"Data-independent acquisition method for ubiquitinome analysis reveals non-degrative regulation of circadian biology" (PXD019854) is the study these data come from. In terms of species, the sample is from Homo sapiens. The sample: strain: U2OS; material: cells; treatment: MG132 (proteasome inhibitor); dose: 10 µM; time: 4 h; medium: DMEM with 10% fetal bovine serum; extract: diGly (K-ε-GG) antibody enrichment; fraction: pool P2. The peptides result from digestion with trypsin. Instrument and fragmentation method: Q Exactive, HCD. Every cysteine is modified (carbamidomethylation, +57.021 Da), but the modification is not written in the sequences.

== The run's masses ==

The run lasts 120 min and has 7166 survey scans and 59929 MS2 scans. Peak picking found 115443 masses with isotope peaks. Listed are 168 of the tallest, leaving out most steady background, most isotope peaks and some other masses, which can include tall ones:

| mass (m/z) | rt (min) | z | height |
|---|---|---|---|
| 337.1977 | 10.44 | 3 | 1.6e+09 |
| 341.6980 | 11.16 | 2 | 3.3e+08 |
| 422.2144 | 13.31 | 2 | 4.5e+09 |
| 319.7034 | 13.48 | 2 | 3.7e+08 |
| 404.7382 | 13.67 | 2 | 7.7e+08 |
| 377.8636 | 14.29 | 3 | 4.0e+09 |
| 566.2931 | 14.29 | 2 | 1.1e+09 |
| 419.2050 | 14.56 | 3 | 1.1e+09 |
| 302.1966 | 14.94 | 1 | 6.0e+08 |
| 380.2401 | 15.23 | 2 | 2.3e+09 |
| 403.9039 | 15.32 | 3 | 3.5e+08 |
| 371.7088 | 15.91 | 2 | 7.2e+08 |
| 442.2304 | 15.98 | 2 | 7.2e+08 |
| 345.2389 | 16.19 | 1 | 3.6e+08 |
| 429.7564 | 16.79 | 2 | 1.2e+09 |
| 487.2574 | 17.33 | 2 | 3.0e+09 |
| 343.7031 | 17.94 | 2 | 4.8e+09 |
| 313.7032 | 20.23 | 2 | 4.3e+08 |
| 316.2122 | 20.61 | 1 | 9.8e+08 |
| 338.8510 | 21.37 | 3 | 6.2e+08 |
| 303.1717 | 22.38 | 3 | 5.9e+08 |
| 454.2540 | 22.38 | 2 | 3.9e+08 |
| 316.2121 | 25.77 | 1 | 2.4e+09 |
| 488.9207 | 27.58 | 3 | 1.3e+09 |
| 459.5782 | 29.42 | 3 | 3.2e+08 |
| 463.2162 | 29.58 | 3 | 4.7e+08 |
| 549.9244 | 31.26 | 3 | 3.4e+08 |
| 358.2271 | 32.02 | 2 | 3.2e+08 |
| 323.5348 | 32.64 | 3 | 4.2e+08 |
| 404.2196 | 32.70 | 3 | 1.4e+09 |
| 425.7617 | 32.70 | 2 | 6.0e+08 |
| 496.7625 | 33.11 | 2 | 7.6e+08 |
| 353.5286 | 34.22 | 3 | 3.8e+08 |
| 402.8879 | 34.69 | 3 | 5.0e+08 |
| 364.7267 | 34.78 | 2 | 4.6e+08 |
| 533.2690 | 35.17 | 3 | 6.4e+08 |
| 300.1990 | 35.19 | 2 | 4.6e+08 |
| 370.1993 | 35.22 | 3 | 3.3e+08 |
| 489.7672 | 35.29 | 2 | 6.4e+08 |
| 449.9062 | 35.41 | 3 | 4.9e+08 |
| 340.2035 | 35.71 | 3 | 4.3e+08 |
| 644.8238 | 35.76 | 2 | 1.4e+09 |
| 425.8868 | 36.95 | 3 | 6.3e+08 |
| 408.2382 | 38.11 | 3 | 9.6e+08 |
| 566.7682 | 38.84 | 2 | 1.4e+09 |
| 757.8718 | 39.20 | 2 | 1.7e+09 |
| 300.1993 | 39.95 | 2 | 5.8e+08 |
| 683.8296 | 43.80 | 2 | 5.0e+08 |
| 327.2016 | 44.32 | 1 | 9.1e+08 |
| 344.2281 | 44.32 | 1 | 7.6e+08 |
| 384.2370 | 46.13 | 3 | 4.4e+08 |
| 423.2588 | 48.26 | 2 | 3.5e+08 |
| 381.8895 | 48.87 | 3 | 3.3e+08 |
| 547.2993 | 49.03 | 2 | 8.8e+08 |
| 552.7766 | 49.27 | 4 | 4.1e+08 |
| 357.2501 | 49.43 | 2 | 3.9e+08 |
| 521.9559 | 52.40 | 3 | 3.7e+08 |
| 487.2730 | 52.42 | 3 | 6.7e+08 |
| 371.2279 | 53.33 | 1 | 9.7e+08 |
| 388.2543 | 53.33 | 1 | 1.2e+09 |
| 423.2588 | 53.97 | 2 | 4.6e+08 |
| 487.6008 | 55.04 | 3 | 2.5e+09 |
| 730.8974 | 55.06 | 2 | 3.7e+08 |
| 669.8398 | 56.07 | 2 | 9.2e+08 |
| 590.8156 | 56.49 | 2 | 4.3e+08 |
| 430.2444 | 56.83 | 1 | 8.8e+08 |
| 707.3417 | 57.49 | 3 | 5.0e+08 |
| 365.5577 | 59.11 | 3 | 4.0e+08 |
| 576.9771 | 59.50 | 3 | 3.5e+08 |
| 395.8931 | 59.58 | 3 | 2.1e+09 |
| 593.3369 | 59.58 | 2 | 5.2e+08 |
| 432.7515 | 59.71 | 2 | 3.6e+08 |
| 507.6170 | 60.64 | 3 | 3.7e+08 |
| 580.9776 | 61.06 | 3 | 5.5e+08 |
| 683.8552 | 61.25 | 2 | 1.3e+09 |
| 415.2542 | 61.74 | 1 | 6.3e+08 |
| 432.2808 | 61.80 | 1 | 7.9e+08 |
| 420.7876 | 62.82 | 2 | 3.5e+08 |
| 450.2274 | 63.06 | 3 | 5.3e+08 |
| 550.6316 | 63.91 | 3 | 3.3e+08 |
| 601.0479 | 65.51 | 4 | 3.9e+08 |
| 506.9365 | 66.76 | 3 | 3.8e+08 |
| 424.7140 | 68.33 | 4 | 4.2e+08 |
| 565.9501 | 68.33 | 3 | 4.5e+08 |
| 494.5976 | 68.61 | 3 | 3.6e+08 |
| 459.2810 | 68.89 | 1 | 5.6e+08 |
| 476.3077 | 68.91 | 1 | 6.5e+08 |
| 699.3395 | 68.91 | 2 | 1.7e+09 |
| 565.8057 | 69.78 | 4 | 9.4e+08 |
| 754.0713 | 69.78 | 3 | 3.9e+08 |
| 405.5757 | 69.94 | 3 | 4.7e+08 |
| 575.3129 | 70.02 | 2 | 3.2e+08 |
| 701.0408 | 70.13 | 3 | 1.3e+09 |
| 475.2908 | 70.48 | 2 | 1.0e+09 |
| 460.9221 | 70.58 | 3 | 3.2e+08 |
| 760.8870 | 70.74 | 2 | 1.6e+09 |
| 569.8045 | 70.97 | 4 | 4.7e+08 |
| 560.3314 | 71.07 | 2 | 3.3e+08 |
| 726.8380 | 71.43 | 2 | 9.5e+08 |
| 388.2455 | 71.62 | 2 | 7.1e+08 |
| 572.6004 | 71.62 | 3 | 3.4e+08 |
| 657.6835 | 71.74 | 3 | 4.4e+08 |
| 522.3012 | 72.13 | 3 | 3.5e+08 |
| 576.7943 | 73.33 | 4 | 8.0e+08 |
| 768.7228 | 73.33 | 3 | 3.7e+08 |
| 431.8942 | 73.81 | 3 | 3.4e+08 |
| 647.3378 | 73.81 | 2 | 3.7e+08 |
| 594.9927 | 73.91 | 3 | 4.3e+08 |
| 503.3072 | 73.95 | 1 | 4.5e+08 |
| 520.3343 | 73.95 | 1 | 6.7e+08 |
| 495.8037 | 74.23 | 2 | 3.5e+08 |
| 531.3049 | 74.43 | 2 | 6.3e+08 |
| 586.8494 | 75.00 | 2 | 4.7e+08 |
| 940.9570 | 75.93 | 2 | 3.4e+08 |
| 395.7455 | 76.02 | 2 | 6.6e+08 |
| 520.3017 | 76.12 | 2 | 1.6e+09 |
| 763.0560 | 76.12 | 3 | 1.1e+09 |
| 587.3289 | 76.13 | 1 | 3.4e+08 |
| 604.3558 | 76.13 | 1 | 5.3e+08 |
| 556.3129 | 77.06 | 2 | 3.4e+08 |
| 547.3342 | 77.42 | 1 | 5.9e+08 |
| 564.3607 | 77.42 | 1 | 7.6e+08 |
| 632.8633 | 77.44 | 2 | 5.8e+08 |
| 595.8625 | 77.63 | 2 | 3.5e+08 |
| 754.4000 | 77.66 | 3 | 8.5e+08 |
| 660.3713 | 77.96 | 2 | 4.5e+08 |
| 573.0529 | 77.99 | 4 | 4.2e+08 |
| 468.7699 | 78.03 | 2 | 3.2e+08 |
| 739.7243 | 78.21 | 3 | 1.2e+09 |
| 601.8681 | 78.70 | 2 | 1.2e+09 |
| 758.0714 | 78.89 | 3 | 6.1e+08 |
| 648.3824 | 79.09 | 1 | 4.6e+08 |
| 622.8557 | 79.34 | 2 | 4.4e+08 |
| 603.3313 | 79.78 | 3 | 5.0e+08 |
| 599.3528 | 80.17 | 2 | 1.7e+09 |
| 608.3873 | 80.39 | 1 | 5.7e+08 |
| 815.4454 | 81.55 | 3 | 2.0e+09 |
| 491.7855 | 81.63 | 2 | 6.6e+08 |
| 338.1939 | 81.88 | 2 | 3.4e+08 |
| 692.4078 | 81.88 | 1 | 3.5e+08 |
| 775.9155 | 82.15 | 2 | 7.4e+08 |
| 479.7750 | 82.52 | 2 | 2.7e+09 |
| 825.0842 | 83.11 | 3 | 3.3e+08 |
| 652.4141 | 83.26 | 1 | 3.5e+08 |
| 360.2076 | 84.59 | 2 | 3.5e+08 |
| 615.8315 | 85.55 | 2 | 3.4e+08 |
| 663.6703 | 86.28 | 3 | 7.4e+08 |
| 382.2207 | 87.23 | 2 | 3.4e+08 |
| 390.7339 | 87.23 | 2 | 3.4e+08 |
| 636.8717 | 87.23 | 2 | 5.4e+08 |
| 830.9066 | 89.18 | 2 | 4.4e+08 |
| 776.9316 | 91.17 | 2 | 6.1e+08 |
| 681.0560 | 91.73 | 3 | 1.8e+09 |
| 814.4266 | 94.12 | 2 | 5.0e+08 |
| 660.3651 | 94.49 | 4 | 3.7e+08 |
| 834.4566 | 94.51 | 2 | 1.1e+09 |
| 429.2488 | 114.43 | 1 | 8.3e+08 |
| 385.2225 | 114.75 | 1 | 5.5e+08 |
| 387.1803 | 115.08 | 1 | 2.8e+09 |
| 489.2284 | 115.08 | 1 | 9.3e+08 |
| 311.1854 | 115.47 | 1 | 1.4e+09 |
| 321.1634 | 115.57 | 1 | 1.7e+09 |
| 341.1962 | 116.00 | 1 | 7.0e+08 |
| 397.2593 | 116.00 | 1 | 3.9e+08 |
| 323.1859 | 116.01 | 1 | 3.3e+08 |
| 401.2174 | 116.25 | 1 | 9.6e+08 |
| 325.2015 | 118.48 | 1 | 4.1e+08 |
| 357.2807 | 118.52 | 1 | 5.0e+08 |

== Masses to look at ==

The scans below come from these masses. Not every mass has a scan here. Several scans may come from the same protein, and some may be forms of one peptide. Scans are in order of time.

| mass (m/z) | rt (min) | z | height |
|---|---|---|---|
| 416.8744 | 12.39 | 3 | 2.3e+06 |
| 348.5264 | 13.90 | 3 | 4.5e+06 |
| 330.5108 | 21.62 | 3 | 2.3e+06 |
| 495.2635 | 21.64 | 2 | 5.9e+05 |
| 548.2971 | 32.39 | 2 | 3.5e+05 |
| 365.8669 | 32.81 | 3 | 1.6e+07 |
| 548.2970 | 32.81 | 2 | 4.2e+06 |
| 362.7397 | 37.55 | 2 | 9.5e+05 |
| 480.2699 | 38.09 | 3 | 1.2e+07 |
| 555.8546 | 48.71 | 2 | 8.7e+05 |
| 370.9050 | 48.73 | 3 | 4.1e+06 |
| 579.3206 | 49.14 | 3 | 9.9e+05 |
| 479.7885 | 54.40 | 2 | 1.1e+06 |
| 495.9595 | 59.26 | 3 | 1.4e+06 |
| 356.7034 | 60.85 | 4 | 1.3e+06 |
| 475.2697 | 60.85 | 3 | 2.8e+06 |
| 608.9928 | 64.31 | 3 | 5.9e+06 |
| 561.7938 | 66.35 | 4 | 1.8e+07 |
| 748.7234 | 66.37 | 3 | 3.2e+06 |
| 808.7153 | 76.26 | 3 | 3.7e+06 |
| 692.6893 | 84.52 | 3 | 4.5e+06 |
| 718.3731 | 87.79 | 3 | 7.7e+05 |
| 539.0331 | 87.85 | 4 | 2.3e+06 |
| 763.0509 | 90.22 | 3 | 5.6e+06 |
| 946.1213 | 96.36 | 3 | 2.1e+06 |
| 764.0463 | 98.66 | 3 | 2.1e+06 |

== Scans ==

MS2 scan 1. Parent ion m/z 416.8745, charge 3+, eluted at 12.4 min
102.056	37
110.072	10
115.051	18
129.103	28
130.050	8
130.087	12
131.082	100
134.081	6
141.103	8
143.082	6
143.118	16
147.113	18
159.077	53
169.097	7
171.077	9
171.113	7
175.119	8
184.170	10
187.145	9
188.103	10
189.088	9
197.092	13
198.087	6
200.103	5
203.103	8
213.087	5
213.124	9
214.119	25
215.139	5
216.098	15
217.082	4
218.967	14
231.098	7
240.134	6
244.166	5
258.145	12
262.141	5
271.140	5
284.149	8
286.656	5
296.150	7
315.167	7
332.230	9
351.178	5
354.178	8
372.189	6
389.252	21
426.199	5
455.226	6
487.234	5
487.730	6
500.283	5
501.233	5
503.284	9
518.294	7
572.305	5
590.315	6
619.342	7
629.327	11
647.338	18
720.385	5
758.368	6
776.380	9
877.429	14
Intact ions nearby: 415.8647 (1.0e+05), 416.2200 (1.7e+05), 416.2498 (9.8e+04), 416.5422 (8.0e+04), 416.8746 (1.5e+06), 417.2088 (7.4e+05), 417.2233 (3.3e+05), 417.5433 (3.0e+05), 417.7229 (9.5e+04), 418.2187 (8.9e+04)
Top hit: SAVNTEEEK(gg)K (confidence 99%)
Protein: Alpha-mannosidase 2 (MAN2A1, Q16706)
Marked peaks:
mz,ion
102.056,immonium E
129.103,y1-H2O
130.087,y1-NH3
131.082,a2
143.118,internal-AV-CO
147.113,y1
159.077,b2
171.113,internal-AV
188.103,internal-NT-CO
198.087,internal-NT-H2O
203.103,internal-TE-CO
213.087,internal-TE-H2O
214.119,internal-VN
216.098,internal-NT
231.098,internal-TE
240.134,b3-H2O
258.145,b3
315.167,y4-H2O++
354.178,b4-H2O
372.189,b4
389.252,y2
455.226,b5-H2O
487.234,y7-H2O++
487.730,y7-NH3++
500.283,y3-H2O
501.233,internal-EEK(gg)
518.294,y3
629.327,y4-H2O
647.338,y4
758.368,y5-H2O
776.380,y5
877.429,y6

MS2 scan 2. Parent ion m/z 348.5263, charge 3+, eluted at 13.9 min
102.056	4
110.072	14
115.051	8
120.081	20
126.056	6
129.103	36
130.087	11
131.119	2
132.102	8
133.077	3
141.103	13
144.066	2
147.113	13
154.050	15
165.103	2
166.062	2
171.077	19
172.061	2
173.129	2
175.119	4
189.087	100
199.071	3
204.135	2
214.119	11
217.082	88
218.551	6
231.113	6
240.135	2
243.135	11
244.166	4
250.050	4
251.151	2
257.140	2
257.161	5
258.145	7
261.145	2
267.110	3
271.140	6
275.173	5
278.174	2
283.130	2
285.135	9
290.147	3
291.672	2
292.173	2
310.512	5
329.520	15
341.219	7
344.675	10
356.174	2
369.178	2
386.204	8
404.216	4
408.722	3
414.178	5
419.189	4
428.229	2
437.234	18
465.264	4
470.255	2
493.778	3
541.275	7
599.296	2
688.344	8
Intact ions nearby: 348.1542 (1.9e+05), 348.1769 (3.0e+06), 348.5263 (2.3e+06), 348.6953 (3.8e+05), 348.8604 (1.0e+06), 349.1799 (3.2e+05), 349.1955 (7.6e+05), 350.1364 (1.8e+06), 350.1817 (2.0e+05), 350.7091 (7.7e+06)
Top hit: LK(gg)FHEQK (confidence 95%)
Protein: U3 small nucleolar ribonucleoprotein protein IMP3 (IMP3, Q9NV31)
Marked peaks:
mz,ion
102.056,immonium E
110.072,immonium H
120.081,immonium F
129.103,y1-H2O
130.087,y1-NH3
147.113,y1
257.161,y2-H2O
258.145,y2-NH3
271.140,y4++
275.173,y2
344.675,y5++
386.204,y3-H2O
404.216,y3
541.275,y4
688.344,y5

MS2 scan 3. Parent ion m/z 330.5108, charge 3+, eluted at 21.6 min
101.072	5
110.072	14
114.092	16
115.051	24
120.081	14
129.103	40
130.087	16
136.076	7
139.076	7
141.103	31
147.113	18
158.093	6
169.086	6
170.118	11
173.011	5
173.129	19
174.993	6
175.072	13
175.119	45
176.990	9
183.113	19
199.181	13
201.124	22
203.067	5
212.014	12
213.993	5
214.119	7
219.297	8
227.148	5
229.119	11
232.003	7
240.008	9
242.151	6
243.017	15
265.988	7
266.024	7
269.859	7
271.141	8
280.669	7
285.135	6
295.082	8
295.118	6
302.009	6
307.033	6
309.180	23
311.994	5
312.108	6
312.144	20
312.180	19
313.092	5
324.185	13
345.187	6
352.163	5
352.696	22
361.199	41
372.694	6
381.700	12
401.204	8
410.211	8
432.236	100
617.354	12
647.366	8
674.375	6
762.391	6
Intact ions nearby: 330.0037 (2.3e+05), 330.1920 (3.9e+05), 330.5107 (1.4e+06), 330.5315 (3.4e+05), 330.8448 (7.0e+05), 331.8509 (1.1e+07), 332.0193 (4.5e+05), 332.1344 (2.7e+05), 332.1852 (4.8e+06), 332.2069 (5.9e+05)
Top hit: IDSK(gg)AWR (confidence 98%)
Protein: RNA pseudouridylate synthase domain-containing protein 1 (RPUSD1, Q9UJJ7)
Marked peaks:
mz,ion
158.093,y1-NH3
175.119,y1
201.124,a2
229.119,b2
361.199,y2
372.694,y5-NH3++
432.236,y3
674.375,y4

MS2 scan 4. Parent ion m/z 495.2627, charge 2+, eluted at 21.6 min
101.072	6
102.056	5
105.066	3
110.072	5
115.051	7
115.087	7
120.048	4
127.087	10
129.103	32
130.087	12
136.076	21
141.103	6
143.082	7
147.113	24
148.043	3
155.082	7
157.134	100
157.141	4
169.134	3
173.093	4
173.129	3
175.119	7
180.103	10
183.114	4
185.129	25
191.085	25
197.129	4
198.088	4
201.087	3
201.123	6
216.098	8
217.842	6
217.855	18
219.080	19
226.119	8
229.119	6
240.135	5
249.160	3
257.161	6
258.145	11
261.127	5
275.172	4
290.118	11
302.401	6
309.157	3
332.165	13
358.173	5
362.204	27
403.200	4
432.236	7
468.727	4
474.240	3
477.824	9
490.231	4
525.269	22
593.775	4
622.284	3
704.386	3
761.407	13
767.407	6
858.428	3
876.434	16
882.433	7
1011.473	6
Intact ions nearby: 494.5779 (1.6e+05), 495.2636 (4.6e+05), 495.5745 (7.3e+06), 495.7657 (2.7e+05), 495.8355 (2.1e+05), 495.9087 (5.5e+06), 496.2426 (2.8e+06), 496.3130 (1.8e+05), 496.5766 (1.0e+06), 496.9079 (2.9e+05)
Same neutral mass as scan 3, at another charge and at about the same time. Shared peaks include scan 3's b2, y1 and y3.
Top hit: IDSK(gg)AWR (confidence 75%); LDDKELEK (confidence 5%)
Protein: RNA pseudouridylate synthase domain-containing protein 1 (RPUSD1, Q9UJJ7), if the peptide is right
Marked peaks under the best match:
mz,ion
175.119,y1
201.123,a2
229.119,b2
432.236,y3
761.407,y5
858.428,y6-H2O
876.434,y6

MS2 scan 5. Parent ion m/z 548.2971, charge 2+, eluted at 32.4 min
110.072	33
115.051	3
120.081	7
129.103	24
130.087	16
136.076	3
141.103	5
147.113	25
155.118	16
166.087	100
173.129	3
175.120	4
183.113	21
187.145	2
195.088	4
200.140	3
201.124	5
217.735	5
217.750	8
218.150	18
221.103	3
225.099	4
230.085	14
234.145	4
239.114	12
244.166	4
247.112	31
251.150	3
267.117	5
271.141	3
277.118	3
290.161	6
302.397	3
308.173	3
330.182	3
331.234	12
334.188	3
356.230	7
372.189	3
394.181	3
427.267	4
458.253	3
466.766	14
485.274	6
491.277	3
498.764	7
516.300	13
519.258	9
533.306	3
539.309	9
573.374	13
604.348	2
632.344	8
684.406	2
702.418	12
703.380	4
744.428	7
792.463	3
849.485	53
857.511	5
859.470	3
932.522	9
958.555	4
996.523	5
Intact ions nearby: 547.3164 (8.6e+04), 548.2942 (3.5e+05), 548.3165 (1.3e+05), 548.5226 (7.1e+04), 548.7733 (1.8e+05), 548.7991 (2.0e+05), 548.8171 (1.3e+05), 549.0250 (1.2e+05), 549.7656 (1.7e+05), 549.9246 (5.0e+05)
Top hit: VM(ox)FEK(gg)IAK (confidence 99%)
Protein: 60S ribosome subunit biogenesis protein NIP7 homolog (NIP7, Q9Y221)
Marked peaks:
mz,ion
120.081,immonium F
129.103,y1-H2O
130.087,y1-NH3
147.113,y1
183.113,b2-CH4SO
200.140,y2-H2O
201.124,y2-NH3
218.150,y2
247.112,b2
330.182,b3-CH4SO
331.234,y3
394.181,b3
427.267,internal-K(gg)IA
466.766,y7-CH4SO++
485.274,internal-EK(gg)I
498.764,y7++
516.300,prec-CH4SO++
519.258,internal-FEK(gg)
573.374,y4
632.344,internal-FEK(gg)I
684.406,y5-H2O
702.418,y5
849.485,y6
932.522,y7-CH4SO
996.523,y7

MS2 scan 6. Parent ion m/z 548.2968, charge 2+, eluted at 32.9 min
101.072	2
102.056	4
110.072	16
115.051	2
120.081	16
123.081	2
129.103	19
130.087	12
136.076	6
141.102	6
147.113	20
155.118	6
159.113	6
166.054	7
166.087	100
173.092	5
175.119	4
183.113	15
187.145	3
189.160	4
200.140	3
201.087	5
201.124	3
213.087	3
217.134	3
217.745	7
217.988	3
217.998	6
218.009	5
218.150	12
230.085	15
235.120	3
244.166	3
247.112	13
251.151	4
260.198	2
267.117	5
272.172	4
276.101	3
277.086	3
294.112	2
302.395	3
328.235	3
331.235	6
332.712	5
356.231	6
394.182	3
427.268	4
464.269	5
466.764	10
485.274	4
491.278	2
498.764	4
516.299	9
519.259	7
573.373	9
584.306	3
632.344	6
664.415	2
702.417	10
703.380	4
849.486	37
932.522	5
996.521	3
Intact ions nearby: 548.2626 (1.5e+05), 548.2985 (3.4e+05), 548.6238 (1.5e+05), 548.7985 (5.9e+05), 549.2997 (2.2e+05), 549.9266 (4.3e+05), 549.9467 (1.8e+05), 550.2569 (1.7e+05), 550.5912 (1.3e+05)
The same precursor as scan 5. The peaks in common include that scan's y1, y2, y3, y4, y5, y6, y7 and y7++.
Top hit: VM(ox)FEK(gg)IAK (confidence 99%)
Protein: 60S ribosome subunit biogenesis protein NIP7 homolog (NIP7, Q9Y221)
Marked peaks:
mz,ion
102.056,immonium E
120.081,immonium F
129.103,y1-H2O
130.087,y1-NH3
147.113,y1
183.113,b2-CH4SO
200.140,y2-H2O
201.124,y2-NH3
218.150,y2
247.112,b2
331.235,y3
394.182,b3
427.268,internal-K(gg)IA
466.764,y7-CH4SO++
485.274,internal-EK(gg)I
498.764,y7++
516.299,prec-CH4SO++
519.259,internal-FEK(gg)
573.373,y4
632.344,internal-FEK(gg)I
702.417,y5
849.486,y6
932.522,y7-CH4SO
996.521,y7

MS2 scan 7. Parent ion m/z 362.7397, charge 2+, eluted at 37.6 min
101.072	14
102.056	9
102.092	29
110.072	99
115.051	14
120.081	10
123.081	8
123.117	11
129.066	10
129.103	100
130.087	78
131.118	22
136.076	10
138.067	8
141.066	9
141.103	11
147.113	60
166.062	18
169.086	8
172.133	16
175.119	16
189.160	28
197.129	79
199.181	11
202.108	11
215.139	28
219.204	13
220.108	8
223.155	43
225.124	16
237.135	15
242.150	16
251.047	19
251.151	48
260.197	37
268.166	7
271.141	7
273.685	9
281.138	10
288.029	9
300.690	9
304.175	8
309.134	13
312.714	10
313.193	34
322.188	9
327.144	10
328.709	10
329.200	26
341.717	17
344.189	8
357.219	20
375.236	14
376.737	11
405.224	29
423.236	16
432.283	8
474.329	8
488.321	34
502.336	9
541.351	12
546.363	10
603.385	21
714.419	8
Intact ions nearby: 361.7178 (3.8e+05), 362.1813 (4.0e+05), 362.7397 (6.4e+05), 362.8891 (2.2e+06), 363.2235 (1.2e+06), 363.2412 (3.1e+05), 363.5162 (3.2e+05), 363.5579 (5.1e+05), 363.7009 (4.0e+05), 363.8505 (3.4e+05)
Top hit: none found

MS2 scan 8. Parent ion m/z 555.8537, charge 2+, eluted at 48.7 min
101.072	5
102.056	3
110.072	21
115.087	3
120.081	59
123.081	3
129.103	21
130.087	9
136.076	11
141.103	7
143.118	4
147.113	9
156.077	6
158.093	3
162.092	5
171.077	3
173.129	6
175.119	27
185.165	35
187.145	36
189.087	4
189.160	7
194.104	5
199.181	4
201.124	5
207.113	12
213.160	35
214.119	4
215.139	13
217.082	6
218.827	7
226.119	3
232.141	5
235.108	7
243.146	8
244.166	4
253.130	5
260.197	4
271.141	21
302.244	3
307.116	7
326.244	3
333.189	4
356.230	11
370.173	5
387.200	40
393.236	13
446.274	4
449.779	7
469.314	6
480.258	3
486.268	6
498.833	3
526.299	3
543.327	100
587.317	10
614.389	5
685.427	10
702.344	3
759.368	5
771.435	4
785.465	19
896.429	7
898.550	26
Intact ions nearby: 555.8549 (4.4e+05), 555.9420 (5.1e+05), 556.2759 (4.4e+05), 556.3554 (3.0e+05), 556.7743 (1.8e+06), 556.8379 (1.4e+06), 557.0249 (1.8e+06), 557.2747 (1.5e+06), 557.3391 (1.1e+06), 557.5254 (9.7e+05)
Top hit: VLLK(gg)PLTGR (confidence 99%)
Protein: RNA pseudouridylate synthase domain-containing protein 1 (RPUSD1, Q9UJJ7)
Marked peaks:
mz,ion
158.093,y1-NH3
175.119,y1
185.165,a2
213.160,b2
232.141,y2
326.244,b3
333.189,y3
393.236,y6++
446.274,y4
449.779,y7++
469.314,internal-LLK(gg)
526.299,y5-NH3
543.327,y5
785.465,y6
898.550,y7

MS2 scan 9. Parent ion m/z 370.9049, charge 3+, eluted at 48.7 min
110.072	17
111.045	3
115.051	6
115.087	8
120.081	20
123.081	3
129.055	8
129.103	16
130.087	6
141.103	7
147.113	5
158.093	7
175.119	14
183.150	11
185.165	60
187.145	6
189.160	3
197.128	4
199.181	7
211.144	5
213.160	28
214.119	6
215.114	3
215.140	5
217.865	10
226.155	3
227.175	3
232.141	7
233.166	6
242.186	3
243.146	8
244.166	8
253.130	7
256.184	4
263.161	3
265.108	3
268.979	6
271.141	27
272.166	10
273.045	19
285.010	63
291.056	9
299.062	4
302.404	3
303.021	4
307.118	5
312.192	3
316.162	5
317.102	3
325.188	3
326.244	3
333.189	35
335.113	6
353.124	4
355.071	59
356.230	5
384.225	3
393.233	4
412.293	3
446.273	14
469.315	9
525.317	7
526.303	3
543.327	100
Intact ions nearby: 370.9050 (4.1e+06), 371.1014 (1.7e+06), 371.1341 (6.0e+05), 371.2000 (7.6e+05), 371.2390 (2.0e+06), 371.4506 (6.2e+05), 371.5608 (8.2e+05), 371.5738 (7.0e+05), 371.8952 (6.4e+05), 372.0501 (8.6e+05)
The same neutral mass as scan 8, at another charge and at about the same time. Shared peaks include scan 8's b2, b3, y1, y2, y3, y4, y5 and y6++.
Top hit: VLLK(gg)PLTGR (confidence 99%)
Protein: RNA pseudouridylate synthase domain-containing protein 1 (RPUSD1, Q9UJJ7)
Marked peaks:
mz,ion
158.093,y1-NH3
175.119,y1
183.150,internal-PL-CO
185.165,a2
187.145,internal-LT-CO
197.128,internal-LT-H2O
199.181,internal-LL-CO
211.144,internal-PL
213.160,b2
215.114,y2-NH3
215.140,internal-LT
227.175,internal-LL
232.141,y2
263.161,y5-H2O++
272.166,y5++
312.192,internal-PLT
316.162,y3-NH3
326.244,b3
333.189,y3
356.230,internal-LK(gg)
393.233,y6++
446.273,y4
469.315,internal-LLK(gg)
525.317,y5-H2O
526.303,y5-NH3
543.327,y5

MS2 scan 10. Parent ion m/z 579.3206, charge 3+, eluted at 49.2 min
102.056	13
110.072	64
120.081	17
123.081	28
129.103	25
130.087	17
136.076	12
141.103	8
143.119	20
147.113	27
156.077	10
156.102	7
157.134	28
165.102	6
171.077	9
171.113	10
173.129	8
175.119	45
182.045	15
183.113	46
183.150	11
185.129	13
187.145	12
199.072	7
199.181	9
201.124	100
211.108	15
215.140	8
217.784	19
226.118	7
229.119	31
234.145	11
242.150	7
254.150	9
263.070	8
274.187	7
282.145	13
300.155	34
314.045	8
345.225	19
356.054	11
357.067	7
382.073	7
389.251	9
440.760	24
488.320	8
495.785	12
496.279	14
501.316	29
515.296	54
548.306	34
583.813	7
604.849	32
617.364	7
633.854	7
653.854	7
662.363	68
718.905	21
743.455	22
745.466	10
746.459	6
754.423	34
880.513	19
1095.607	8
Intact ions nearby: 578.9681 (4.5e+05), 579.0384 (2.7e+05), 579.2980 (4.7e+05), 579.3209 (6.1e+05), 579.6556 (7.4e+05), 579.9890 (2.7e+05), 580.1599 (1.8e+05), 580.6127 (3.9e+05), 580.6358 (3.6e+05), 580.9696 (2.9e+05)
Top hit: EVALDLSQHK(gg)GVAVR (confidence 99%)
Protein: Sulfhydryl oxidase 1 (QSOX1, O00391)
Marked peaks:
mz,ion
102.056,a1
110.072,immonium H
143.119,internal-VA-CO
157.134,internal-AL-CO
171.113,internal-VA
175.119,y1
185.129,internal-AL
201.124,a2
211.108,b2-H2O
229.119,b2
274.187,y2
282.145,b3-H2O
300.155,b3
345.225,y3
440.760,y7++
496.279,y8-NH3++
501.316,y5
548.306,y9++
604.849,y10++
653.854,y11-NH3++
662.363,y11++
718.905,y12++
743.455,y6
754.423,y13++
880.513,y7
1095.607,y9

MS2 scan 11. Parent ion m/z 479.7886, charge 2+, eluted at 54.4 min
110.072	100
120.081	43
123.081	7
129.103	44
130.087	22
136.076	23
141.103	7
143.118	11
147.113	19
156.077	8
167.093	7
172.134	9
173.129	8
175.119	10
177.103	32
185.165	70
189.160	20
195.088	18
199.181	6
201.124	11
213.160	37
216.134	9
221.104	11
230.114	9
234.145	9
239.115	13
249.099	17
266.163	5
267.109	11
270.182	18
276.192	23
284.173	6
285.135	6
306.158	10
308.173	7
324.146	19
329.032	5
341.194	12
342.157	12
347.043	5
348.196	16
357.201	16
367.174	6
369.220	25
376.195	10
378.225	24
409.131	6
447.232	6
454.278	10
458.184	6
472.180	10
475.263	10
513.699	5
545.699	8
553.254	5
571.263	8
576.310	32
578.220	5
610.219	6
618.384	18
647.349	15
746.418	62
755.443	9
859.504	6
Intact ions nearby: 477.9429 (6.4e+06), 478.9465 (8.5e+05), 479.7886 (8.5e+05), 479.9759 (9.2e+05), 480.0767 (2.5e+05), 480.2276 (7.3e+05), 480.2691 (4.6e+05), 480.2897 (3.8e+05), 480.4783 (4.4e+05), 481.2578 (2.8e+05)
Top hit: VLGITVSGGR (confidence 95%)
Protein: Mitogen-activated protein kinase-binding protein 1 (MAPKBP1, O60336)
Marked peaks:
mz,ion
175.119,y1
185.165,a2
213.160,b2
270.182,b3
376.195,y4
475.263,y5
576.310,y6
746.418,y8
859.504,y9

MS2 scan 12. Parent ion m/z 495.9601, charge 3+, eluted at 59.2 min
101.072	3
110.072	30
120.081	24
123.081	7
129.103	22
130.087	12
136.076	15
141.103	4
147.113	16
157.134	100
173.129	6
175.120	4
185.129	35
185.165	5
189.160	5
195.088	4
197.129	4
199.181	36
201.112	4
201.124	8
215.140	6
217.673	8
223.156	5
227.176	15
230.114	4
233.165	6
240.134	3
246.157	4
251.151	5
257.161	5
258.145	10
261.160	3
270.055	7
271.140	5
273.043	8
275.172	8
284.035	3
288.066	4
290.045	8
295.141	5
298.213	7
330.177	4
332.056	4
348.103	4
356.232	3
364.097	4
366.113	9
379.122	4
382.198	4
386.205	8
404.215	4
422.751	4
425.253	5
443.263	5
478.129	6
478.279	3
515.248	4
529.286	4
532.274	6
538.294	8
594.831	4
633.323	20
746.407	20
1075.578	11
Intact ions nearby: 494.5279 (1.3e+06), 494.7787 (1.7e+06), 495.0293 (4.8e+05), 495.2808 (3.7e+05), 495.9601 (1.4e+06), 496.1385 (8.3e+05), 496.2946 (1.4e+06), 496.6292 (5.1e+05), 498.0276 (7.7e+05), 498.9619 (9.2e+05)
Top hit: AIILSK(gg)LTQEQK (confidence 99%)
Protein: Putative inactive deoxyuridine 5'-triphosphate nucleotidohydrolase-like protein FLJ16323 (Q6ZN92)
Marked peaks:
mz,ion
101.072,immonium Q
129.103,y1-H2O
130.087,y1-NH3
147.113,y1
157.134,a2
173.129,internal-LS-CO
185.129,b2
197.129,internal-LT-H2O
199.181,internal-II-CO
201.124,internal-LS
215.140,internal-LT
227.176,internal-II
230.114,internal-TQ
257.161,y2-H2O
258.145,y2-NH3
275.172,y2
298.213,b3
330.177,internal-SK(gg)
356.232,internal-K(gg)L
386.205,y3-H2O
404.215,y3
425.253,internal-LSK(gg)-H2O
443.263,internal-LSK(gg)
515.248,y4-NH3
529.286,y8-H2O++
532.274,y4
538.294,y8++
594.831,y9++
633.323,y5
746.407,y6
1075.578,y8

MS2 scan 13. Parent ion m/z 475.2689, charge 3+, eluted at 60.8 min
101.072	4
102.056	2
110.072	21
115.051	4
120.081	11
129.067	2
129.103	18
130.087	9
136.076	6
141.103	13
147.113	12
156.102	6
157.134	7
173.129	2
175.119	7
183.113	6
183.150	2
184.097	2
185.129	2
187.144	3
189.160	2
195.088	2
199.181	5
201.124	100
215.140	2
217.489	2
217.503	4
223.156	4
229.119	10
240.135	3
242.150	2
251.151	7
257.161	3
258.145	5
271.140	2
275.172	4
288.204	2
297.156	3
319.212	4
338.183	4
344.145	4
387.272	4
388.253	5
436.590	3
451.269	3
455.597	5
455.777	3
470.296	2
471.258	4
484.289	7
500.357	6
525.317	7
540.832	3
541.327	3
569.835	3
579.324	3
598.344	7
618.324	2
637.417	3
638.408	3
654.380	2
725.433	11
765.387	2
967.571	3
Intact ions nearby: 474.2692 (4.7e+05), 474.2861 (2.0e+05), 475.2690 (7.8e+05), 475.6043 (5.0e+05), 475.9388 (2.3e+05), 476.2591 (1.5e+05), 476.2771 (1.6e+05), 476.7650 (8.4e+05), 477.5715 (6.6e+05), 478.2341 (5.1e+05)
Top hit: DIDLK(gg)SLHLQK (confidence 99%)
Protein: U3 small nucleolar RNA-associated protein 25 homolog (UTP25, Q68CQ4)
Marked peaks:
mz,ion
101.072,immonium Q
110.072,immonium H
129.103,y1-H2O
130.087,y1-NH3
147.113,y1
201.124,a2
223.156,internal-LH-CO
229.119,b2
242.150,internal-LQ
251.151,internal-LH
257.161,y2-H2O
258.145,y2-NH3
275.172,y2
338.183,internal-SLH
344.145,b3
388.253,y3
451.269,internal-SLHL
471.258,internal-DLK(gg)
484.289,y7++
525.317,y4
540.832,y8++
598.344,y9++
725.433,y6
967.571,y7

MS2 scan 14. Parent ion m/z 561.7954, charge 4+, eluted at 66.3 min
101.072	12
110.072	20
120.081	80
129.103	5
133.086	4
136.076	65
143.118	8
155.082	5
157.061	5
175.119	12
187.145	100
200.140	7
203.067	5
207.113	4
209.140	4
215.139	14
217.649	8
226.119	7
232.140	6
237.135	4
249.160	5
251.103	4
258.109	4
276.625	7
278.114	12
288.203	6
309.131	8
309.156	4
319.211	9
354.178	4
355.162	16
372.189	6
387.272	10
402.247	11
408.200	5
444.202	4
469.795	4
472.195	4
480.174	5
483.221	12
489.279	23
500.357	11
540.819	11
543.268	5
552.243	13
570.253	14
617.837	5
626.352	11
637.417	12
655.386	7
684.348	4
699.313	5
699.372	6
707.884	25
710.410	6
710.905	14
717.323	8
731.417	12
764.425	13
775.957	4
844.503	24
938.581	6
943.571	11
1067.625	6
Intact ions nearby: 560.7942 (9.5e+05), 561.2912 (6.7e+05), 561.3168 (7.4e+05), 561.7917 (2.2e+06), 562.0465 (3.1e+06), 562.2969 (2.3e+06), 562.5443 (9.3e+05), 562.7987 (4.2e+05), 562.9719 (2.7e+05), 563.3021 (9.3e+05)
Top hit: PGAEQSFLYGNHVLK(gg)SGLGR (confidence 99%)
Protein: 60S ribosome subunit biogenesis protein NIP7 homolog (NIP7, Q9Y221)
Marked peaks:
mz,ion
101.072,immonium Q
110.072,immonium H
120.081,immonium F
136.076,immonium Y
155.082,b2
175.119,y1
209.140,internal-HV-CO
226.119,b3
232.140,y2
237.135,internal-HV
258.109,internal-EQ
309.131,internal-GNH
355.162,b4
402.247,y4
408.200,internal-GNHV
472.195,internal-YGNH
483.221,b5
489.279,y5
540.819,y9++
552.243,b6-H2O
570.253,b6
617.837,y11-NH3++
626.352,y11++
699.313,b7-H2O
699.372,y12-NH3++
707.884,y12++
717.323,b7
731.417,y6
764.425,y13++
844.503,y7
943.571,y8

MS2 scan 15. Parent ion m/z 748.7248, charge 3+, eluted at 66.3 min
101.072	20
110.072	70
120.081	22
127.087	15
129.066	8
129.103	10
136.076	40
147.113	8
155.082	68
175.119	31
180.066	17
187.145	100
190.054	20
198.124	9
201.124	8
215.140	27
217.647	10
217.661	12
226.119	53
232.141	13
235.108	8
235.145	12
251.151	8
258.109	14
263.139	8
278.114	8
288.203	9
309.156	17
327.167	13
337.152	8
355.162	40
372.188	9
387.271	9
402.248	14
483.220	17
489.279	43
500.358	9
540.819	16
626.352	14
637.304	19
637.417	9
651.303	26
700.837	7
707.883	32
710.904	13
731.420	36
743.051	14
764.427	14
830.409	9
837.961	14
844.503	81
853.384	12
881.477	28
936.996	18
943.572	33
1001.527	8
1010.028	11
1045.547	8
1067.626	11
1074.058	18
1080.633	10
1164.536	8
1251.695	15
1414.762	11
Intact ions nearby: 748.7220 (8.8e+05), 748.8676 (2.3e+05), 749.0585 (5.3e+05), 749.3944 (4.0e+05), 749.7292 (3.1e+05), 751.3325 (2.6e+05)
Same neutral mass as scan 14, in a different charge state and at about the same time. The peaks in common include scan 14's y5, y6, y7, y8, y9++, y11++, y12++ and y13++.
Top hit: PGAEQSFLYGNHVLK(gg)SGLGR (confidence 99%)
Protein: 60S ribosome subunit biogenesis protein NIP7 homolog (NIP7, Q9Y221)
Marked peaks:
mz,ion
101.072,immonium Q
110.072,immonium H
120.081,immonium F
127.087,a2
129.066,internal-GA
136.076,immonium Y
155.082,b2
175.119,y1
198.124,a3
226.119,b3
232.141,y2
235.108,internal-SF
258.109,internal-EQ
327.167,a4
337.152,b4-H2O
355.162,b4
402.248,y4
483.220,b5
489.279,y5
540.819,y9++
626.352,y11++
651.303,b12++
700.837,b13++
707.883,y12++
731.420,y6
743.051,prec-NH3+++
764.427,y13++
830.409,b8
837.961,y14++
844.503,y7
881.477,y15++
936.996,y16-NH3++
943.572,y8
1010.028,y17++
1045.547,y18++
1074.058,y19++
1080.633,y9
1164.536,b11
1251.695,y11
1414.762,y12

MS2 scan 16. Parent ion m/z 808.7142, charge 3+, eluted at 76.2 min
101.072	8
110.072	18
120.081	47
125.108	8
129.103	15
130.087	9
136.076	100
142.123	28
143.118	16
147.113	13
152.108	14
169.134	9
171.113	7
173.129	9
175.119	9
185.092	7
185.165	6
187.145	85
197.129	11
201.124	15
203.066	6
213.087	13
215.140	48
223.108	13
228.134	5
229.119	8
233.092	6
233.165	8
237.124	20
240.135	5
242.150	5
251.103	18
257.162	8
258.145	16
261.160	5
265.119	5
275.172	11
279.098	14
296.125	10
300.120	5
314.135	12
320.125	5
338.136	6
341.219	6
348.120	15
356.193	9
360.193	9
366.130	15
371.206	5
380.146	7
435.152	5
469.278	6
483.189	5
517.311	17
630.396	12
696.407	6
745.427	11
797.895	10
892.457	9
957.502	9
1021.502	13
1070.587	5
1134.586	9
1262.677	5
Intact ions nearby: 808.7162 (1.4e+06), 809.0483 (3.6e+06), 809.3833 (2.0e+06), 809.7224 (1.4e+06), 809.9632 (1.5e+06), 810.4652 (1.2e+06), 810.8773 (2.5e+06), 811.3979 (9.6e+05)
Top hit: LTYDSYSPDTFLEM(ox)DLK(gg)QK (confidence 99%)
Protein: Alpha-mannosidase 2 (MAN2A1, Q16706)
Marked peaks:
mz,ion
101.072,immonium Q
120.081,immonium F
129.103,y1-H2O
130.087,y1-NH3
136.076,immonium Y
147.113,y1
185.092,internal-SP
187.145,a2
197.129,b2-H2O
201.124,internal-DL-CO
203.066,internal-DS
213.087,internal-PD
215.140,b2
223.108,internal-SY-CO
229.119,internal-DL
233.092,internal-SY-H2O
233.165,internal-FL-CO
237.124,internal-TY-CO
251.103,internal-SY
257.162,y2-H2O
258.145,y2-NH3
261.160,internal-FL
265.119,internal-TY
275.172,y2
279.098,internal-YD
296.125,internal-PDT-H2O
300.120,internal-SPD
314.135,internal-PDT
320.125,internal-SYS-H2O
338.136,internal-SYS
348.120,internal-YDS-H2O
360.193,b3-H2O
366.130,internal-YDS
371.206,internal-K(gg)Q
380.146,internal-TYD
517.311,y3
630.396,y4
745.427,y5
797.895,y12++
892.457,y6
957.502,y7-CH4SO
1021.502,y7
1070.587,y8-CH4SO
1134.586,y8

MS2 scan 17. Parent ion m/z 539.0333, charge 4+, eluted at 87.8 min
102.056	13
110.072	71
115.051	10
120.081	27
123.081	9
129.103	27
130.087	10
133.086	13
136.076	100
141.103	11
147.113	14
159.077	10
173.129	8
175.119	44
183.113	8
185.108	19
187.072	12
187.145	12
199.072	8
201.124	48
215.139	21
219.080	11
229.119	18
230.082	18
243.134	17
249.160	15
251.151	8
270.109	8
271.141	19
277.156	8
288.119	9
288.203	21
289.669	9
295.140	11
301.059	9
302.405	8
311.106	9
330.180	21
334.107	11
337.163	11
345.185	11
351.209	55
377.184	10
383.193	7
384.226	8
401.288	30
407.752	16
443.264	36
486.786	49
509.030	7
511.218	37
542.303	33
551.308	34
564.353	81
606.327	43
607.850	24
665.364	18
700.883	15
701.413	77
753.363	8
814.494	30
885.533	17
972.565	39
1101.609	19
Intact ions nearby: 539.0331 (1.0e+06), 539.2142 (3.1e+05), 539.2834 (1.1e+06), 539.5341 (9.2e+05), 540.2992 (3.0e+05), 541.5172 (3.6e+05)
Top hit: SK(gg)IYM(ox)ADLESALHYILR (confidence 99%)
Protein: Sulfhydryl oxidase 1 (QSOX1, O00391)
Marked peaks:
mz,ion
102.056,immonium E
110.072,immonium H
136.076,immonium Y
159.077,internal-SA
175.119,y1
187.072,internal-AD
201.124,internal-DL-CO
215.139,internal-LE-CO
219.080,internal-M(ox)A
229.119,internal-DL
243.134,internal-LE
249.160,internal-IY-CO
251.151,internal-LH
270.109,internal-ESA-H2O
277.156,internal-IY
288.119,internal-ESA
288.203,y2
311.106,internal-YM(ox)
330.180,b2
334.107,internal-M(ox)AD
351.209,y5++
377.184,b5++
401.288,y3
407.752,y6++
443.264,b3
486.786,y8++
542.303,y9-H2O++
551.308,y9++
564.353,y4
606.327,b4
607.850,y10++
665.364,y11++
700.883,y12++
701.413,y5
753.363,b5
814.494,y6
885.533,y7
972.565,y8
1101.609,y9

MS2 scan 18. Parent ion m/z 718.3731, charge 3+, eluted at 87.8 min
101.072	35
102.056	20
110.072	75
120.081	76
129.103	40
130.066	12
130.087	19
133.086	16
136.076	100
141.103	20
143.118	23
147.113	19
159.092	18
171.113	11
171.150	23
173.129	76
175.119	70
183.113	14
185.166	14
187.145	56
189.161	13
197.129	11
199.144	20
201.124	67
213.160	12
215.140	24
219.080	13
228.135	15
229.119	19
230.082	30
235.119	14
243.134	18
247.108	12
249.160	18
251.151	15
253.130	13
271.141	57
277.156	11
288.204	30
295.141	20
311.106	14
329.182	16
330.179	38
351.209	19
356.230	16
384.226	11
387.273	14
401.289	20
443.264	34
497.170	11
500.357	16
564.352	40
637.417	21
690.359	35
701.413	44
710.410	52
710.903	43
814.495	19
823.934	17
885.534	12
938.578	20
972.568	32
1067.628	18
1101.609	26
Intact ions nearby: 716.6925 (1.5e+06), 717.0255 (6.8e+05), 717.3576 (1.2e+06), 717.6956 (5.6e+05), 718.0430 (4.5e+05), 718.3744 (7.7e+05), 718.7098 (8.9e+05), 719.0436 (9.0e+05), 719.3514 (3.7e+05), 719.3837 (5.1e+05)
The same neutral mass as scan 17, at another charge and at about the same time. Recurring here: that scan's y3, y4, y5, y5++, y6, y7, y8 and y9.
Top hit: SK(gg)IYM(ox)ADLESALHYILR (confidence 99%)
Protein: Sulfhydryl oxidase 1 (QSOX1, O00391)
Marked peaks:
mz,ion
102.056,immonium E
110.072,immonium H
136.076,immonium Y
175.119,y1
288.204,y2
330.179,b2
351.209,y5++
401.289,y3
443.264,b3
497.170,internal-YM(ox)AD
564.352,y4
701.413,y5
814.495,y6
885.534,y7
972.568,y8
1101.609,y9

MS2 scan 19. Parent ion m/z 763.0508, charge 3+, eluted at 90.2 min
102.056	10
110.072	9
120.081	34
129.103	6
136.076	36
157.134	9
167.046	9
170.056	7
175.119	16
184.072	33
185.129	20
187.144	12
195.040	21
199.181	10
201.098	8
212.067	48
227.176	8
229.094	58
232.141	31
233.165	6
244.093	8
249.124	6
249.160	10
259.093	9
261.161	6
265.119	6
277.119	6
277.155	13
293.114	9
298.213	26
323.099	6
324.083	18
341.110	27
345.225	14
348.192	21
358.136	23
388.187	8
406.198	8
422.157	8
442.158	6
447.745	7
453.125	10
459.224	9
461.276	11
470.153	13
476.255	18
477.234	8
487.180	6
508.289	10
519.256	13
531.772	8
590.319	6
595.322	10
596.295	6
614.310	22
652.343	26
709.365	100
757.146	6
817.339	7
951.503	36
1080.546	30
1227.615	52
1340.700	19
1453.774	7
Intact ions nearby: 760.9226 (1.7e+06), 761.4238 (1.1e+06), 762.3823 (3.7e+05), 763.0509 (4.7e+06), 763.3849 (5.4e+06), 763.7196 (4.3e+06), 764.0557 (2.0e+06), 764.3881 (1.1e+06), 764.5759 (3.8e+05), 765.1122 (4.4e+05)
Top hit: NNEEYLALIFEK(gg)GGSYLGR (confidence 99%)
Protein: Sulfhydryl oxidase 1 (QSOX1, O00391)
Marked peaks:
mz,ion
102.056,immonium E
120.081,immonium F
136.076,immonium Y
157.134,internal-LA-CO
175.119,y1
185.129,internal-LA
199.181,internal-LI-CO
201.098,a2
212.067,b2-NH3
227.176,internal-LI
229.094,b2
232.141,y2
233.165,internal-IF-CO
244.093,internal-NE
249.124,internal-FE-CO
249.160,internal-YL-CO
259.093,internal-EE
261.161,internal-IF
265.119,internal-EY-CO
277.119,internal-FE
277.155,internal-YL
293.114,internal-EY
298.213,internal-LAL
341.110,b3-NH3
345.225,y3
348.192,internal-YLA
358.136,b3
388.187,internal-EYL-H2O
406.198,internal-EYL
422.157,internal-EEY
461.276,internal-YLAL
470.153,b4-NH3
476.255,y8++
477.234,internal-EYLA
487.180,b4
508.289,y4
519.256,internal-FEK(gg)
531.772,y9-H2O++
595.322,y5
614.310,y10++
652.343,y6
709.365,y7
817.339,b7-NH3
951.503,y8
1080.546,y9
1227.615,y10
1340.700,y11
1453.774,y12

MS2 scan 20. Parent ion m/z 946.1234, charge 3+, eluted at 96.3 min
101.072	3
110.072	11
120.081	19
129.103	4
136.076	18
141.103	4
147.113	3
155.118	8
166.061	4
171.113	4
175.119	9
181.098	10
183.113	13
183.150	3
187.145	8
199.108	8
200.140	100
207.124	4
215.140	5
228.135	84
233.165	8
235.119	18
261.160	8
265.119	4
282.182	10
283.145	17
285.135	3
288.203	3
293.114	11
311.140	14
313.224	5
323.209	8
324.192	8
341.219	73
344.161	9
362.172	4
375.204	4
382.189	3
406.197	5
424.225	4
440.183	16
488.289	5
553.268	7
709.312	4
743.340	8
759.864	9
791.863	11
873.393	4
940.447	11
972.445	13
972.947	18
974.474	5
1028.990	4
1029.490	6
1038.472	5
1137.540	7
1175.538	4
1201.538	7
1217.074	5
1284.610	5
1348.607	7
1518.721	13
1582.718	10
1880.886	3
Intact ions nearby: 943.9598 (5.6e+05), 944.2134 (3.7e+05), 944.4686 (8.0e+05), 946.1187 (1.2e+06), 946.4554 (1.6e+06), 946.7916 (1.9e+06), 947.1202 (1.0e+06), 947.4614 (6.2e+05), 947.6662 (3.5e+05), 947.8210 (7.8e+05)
Top hit: NLIFYELPTYPHFYSEICNM(ox)LR (confidence 99%)
Protein: U3 small nucleolar RNA-associated protein 25 homolog (UTP25, Q68CQ4)
Marked peaks:
mz,ion
110.072,immonium H
120.081,immonium F
136.076,immonium Y
171.113,internal-PT-CO
175.119,y1
181.098,internal-PT-H2O
199.108,internal-PT
200.140,a2
207.124,internal-PH-CO
228.135,b2
233.165,internal-IF-CO
235.119,internal-PH
261.160,internal-IF
265.119,internal-TY
283.145,internal-FY-CO
285.135,internal-HF
288.203,y2
293.114,internal-YE
311.140,internal-FY
313.224,a3
323.209,b3-H2O
324.192,b3-NH3
341.219,b3
344.161,internal-PTY-H2O
362.172,internal-PTY
382.189,internal-PHF
406.197,internal-YEL
424.225,internal-IFY
440.183,internal-FYE
488.289,b4
553.268,internal-IFYE
709.312,y5
743.340,y11++
759.864,y12-CH4SO++
791.863,y12++
873.393,y13++
940.447,prec-NH3+++
972.445,y15++
972.947,y15++ iso1
974.474,y8-CH4SO
1028.990,y16++
1029.490,y16++ iso1
1038.472,y8
1137.540,y9-CH4SO
1201.538,y9
1284.610,y10-CH4SO
1348.607,y10
1518.721,y12-CH4SO
1582.718,y12

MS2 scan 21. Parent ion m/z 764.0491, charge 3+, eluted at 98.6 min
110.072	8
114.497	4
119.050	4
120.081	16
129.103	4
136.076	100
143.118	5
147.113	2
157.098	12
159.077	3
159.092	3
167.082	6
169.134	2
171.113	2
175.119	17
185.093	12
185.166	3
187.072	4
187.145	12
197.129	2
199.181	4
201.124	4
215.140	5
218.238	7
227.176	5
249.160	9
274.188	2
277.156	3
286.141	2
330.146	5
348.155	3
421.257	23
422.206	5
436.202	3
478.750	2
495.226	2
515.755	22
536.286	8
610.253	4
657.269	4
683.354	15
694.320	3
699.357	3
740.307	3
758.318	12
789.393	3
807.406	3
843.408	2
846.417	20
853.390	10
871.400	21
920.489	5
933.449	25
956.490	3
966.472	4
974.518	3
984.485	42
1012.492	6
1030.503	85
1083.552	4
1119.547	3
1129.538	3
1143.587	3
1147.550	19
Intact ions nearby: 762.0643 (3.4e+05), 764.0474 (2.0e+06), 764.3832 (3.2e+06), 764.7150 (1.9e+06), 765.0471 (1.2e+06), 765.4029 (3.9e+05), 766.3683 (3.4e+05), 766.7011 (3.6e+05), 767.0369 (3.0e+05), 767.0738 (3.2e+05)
Top hit: DAVM(ox)SHTLIYIPSYFDFVR (confidence 99%)
Protein: U3 small nucleolar RNA-associated protein 25 homolog (UTP25, Q68CQ4)
Marked peaks:
mz,ion
110.072,immonium H
120.081,immonium F
136.076,immonium Y
143.118,internal-AV-CO
157.098,internal-PS-CO
159.077,a2
167.082,internal-PS-H2O
171.113,internal-AV
175.119,y1
185.093,internal-PS
187.072,b2
187.145,internal-TL-CO
197.129,internal-TL-H2O
199.181,internal-LI-CO
215.140,internal-TL
227.176,internal-LI
249.160,internal-IY-CO
274.188,y2
277.156,internal-IY
286.141,b3
330.146,internal-PSY-H2O
348.155,internal-PSY
421.257,y3
436.202,b8++
495.226,internal-PSYF
515.755,y8++
536.286,y4
610.253,internal-PSYFD
657.269,b6
683.354,y5
694.320,b7-CH4SO
740.307,b7-H2O
758.318,b7
807.406,b8-CH4SO
843.408,a8
846.417,y6
853.390,b8-H2O
871.400,b8
920.489,b9-CH4SO
933.449,y7
956.490,a9
966.472,b9-H2O
984.485,b9
1012.492,y8-H2O
1030.503,y8
1083.552,b10-CH4SO
1119.547,a10
1129.538,b10-H2O
1143.587,y9
1147.550,b10

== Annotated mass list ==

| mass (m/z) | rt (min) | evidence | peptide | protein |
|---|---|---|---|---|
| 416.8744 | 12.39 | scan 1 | SAVNTEEEK(gg)K | MAN2A1 |
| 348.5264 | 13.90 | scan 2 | LK(gg)FHEQK | IMP3 |
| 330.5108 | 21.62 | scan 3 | IDSK(gg)AWR | RPUSD1 |
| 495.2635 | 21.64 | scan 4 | IDSK(gg)AWR (uncertain) | RPUSD1, if the peptide is right |
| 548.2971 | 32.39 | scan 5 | VM(ox)FEK(gg)IAK | NIP7 |
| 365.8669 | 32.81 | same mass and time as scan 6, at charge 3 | VM(ox)FEK(gg)IAK | NIP7 |
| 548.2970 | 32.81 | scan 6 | VM(ox)FEK(gg)IAK | NIP7 |
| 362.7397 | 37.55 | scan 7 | unknown | - |
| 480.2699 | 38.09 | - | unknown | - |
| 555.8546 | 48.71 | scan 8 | VLLK(gg)PLTGR | RPUSD1 |
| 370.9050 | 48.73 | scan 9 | VLLK(gg)PLTGR | RPUSD1 |
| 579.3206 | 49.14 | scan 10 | EVALDLSQHK(gg)GVAVR | QSOX1 |
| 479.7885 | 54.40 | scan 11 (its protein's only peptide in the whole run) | VLGITVSGGR | MAPKBP1 (rests on one peptide) |
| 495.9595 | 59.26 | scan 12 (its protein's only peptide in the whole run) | AIILSK(gg)LTQEQK | Putative inactive deoxyuridine 5'-triphosphate nucleotidohydrolase-like protein FLJ16323 (Q6ZN92) (rests on one peptide) |
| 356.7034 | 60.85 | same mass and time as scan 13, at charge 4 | DIDLK(gg)SLHLQK | UTP25 |
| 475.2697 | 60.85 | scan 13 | DIDLK(gg)SLHLQK | UTP25 |
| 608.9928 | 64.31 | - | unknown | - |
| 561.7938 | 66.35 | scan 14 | PGAEQSFLYGNHVLK(gg)SGLGR | NIP7 |
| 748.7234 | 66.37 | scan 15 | PGAEQSFLYGNHVLK(gg)SGLGR | NIP7 |
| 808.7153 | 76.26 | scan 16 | LTYDSYSPDTFLEM(ox)DLK(gg)QK | MAN2A1 |
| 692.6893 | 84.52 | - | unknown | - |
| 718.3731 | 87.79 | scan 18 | SK(gg)IYM(ox)ADLESALHYILR | QSOX1 |
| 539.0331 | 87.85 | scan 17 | SK(gg)IYM(ox)ADLESALHYILR | QSOX1 |
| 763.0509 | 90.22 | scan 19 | NNEEYLALIFEK(gg)GGSYLGR | QSOX1 |
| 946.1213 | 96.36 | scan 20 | NLIFYELPTYPHFYSEICNM(ox)LR | UTP25 |
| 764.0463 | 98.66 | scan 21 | DAVM(ox)SHTLIYIPSYFDFVR | UTP25 |

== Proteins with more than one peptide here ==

- Scans 1 and 16: 2 peptides of Alpha-mannosidase 2 (MAN2A1, Q16706). These scans cover residues 612-630 and 988-997 of its 1144 residues.
- Scans 3, 8 and 9: 2 peptides of RNA pseudouridylate synthase domain-containing protein 1 (RPUSD1, Q9UJJ7). These scans cover residues 29-35 and 164-172 of its 312 residues. Scan 4 may belong here too.
- Scans 5, 6, 14 and 15: 2 peptides of 60S ribosome subunit biogenesis protein NIP7 homolog (NIP7, Q9Y221). These scans cover residues 11-18 and 101-120 of its 180 residues.
- Scans 10, 17, 18 and 19: 3 peptides of Sulfhydryl oxidase 1 (QSOX1, O00391). These scans cover residues 183-216 and 297-313 of its 747 residues.
- Scans 13, 20 and 21: 3 peptides of U3 small nucleolar RNA-associated protein 25 homolog (UTP25, Q68CQ4). These scans cover residues 241-251, 608-626 and 684-705 of its 756 residues.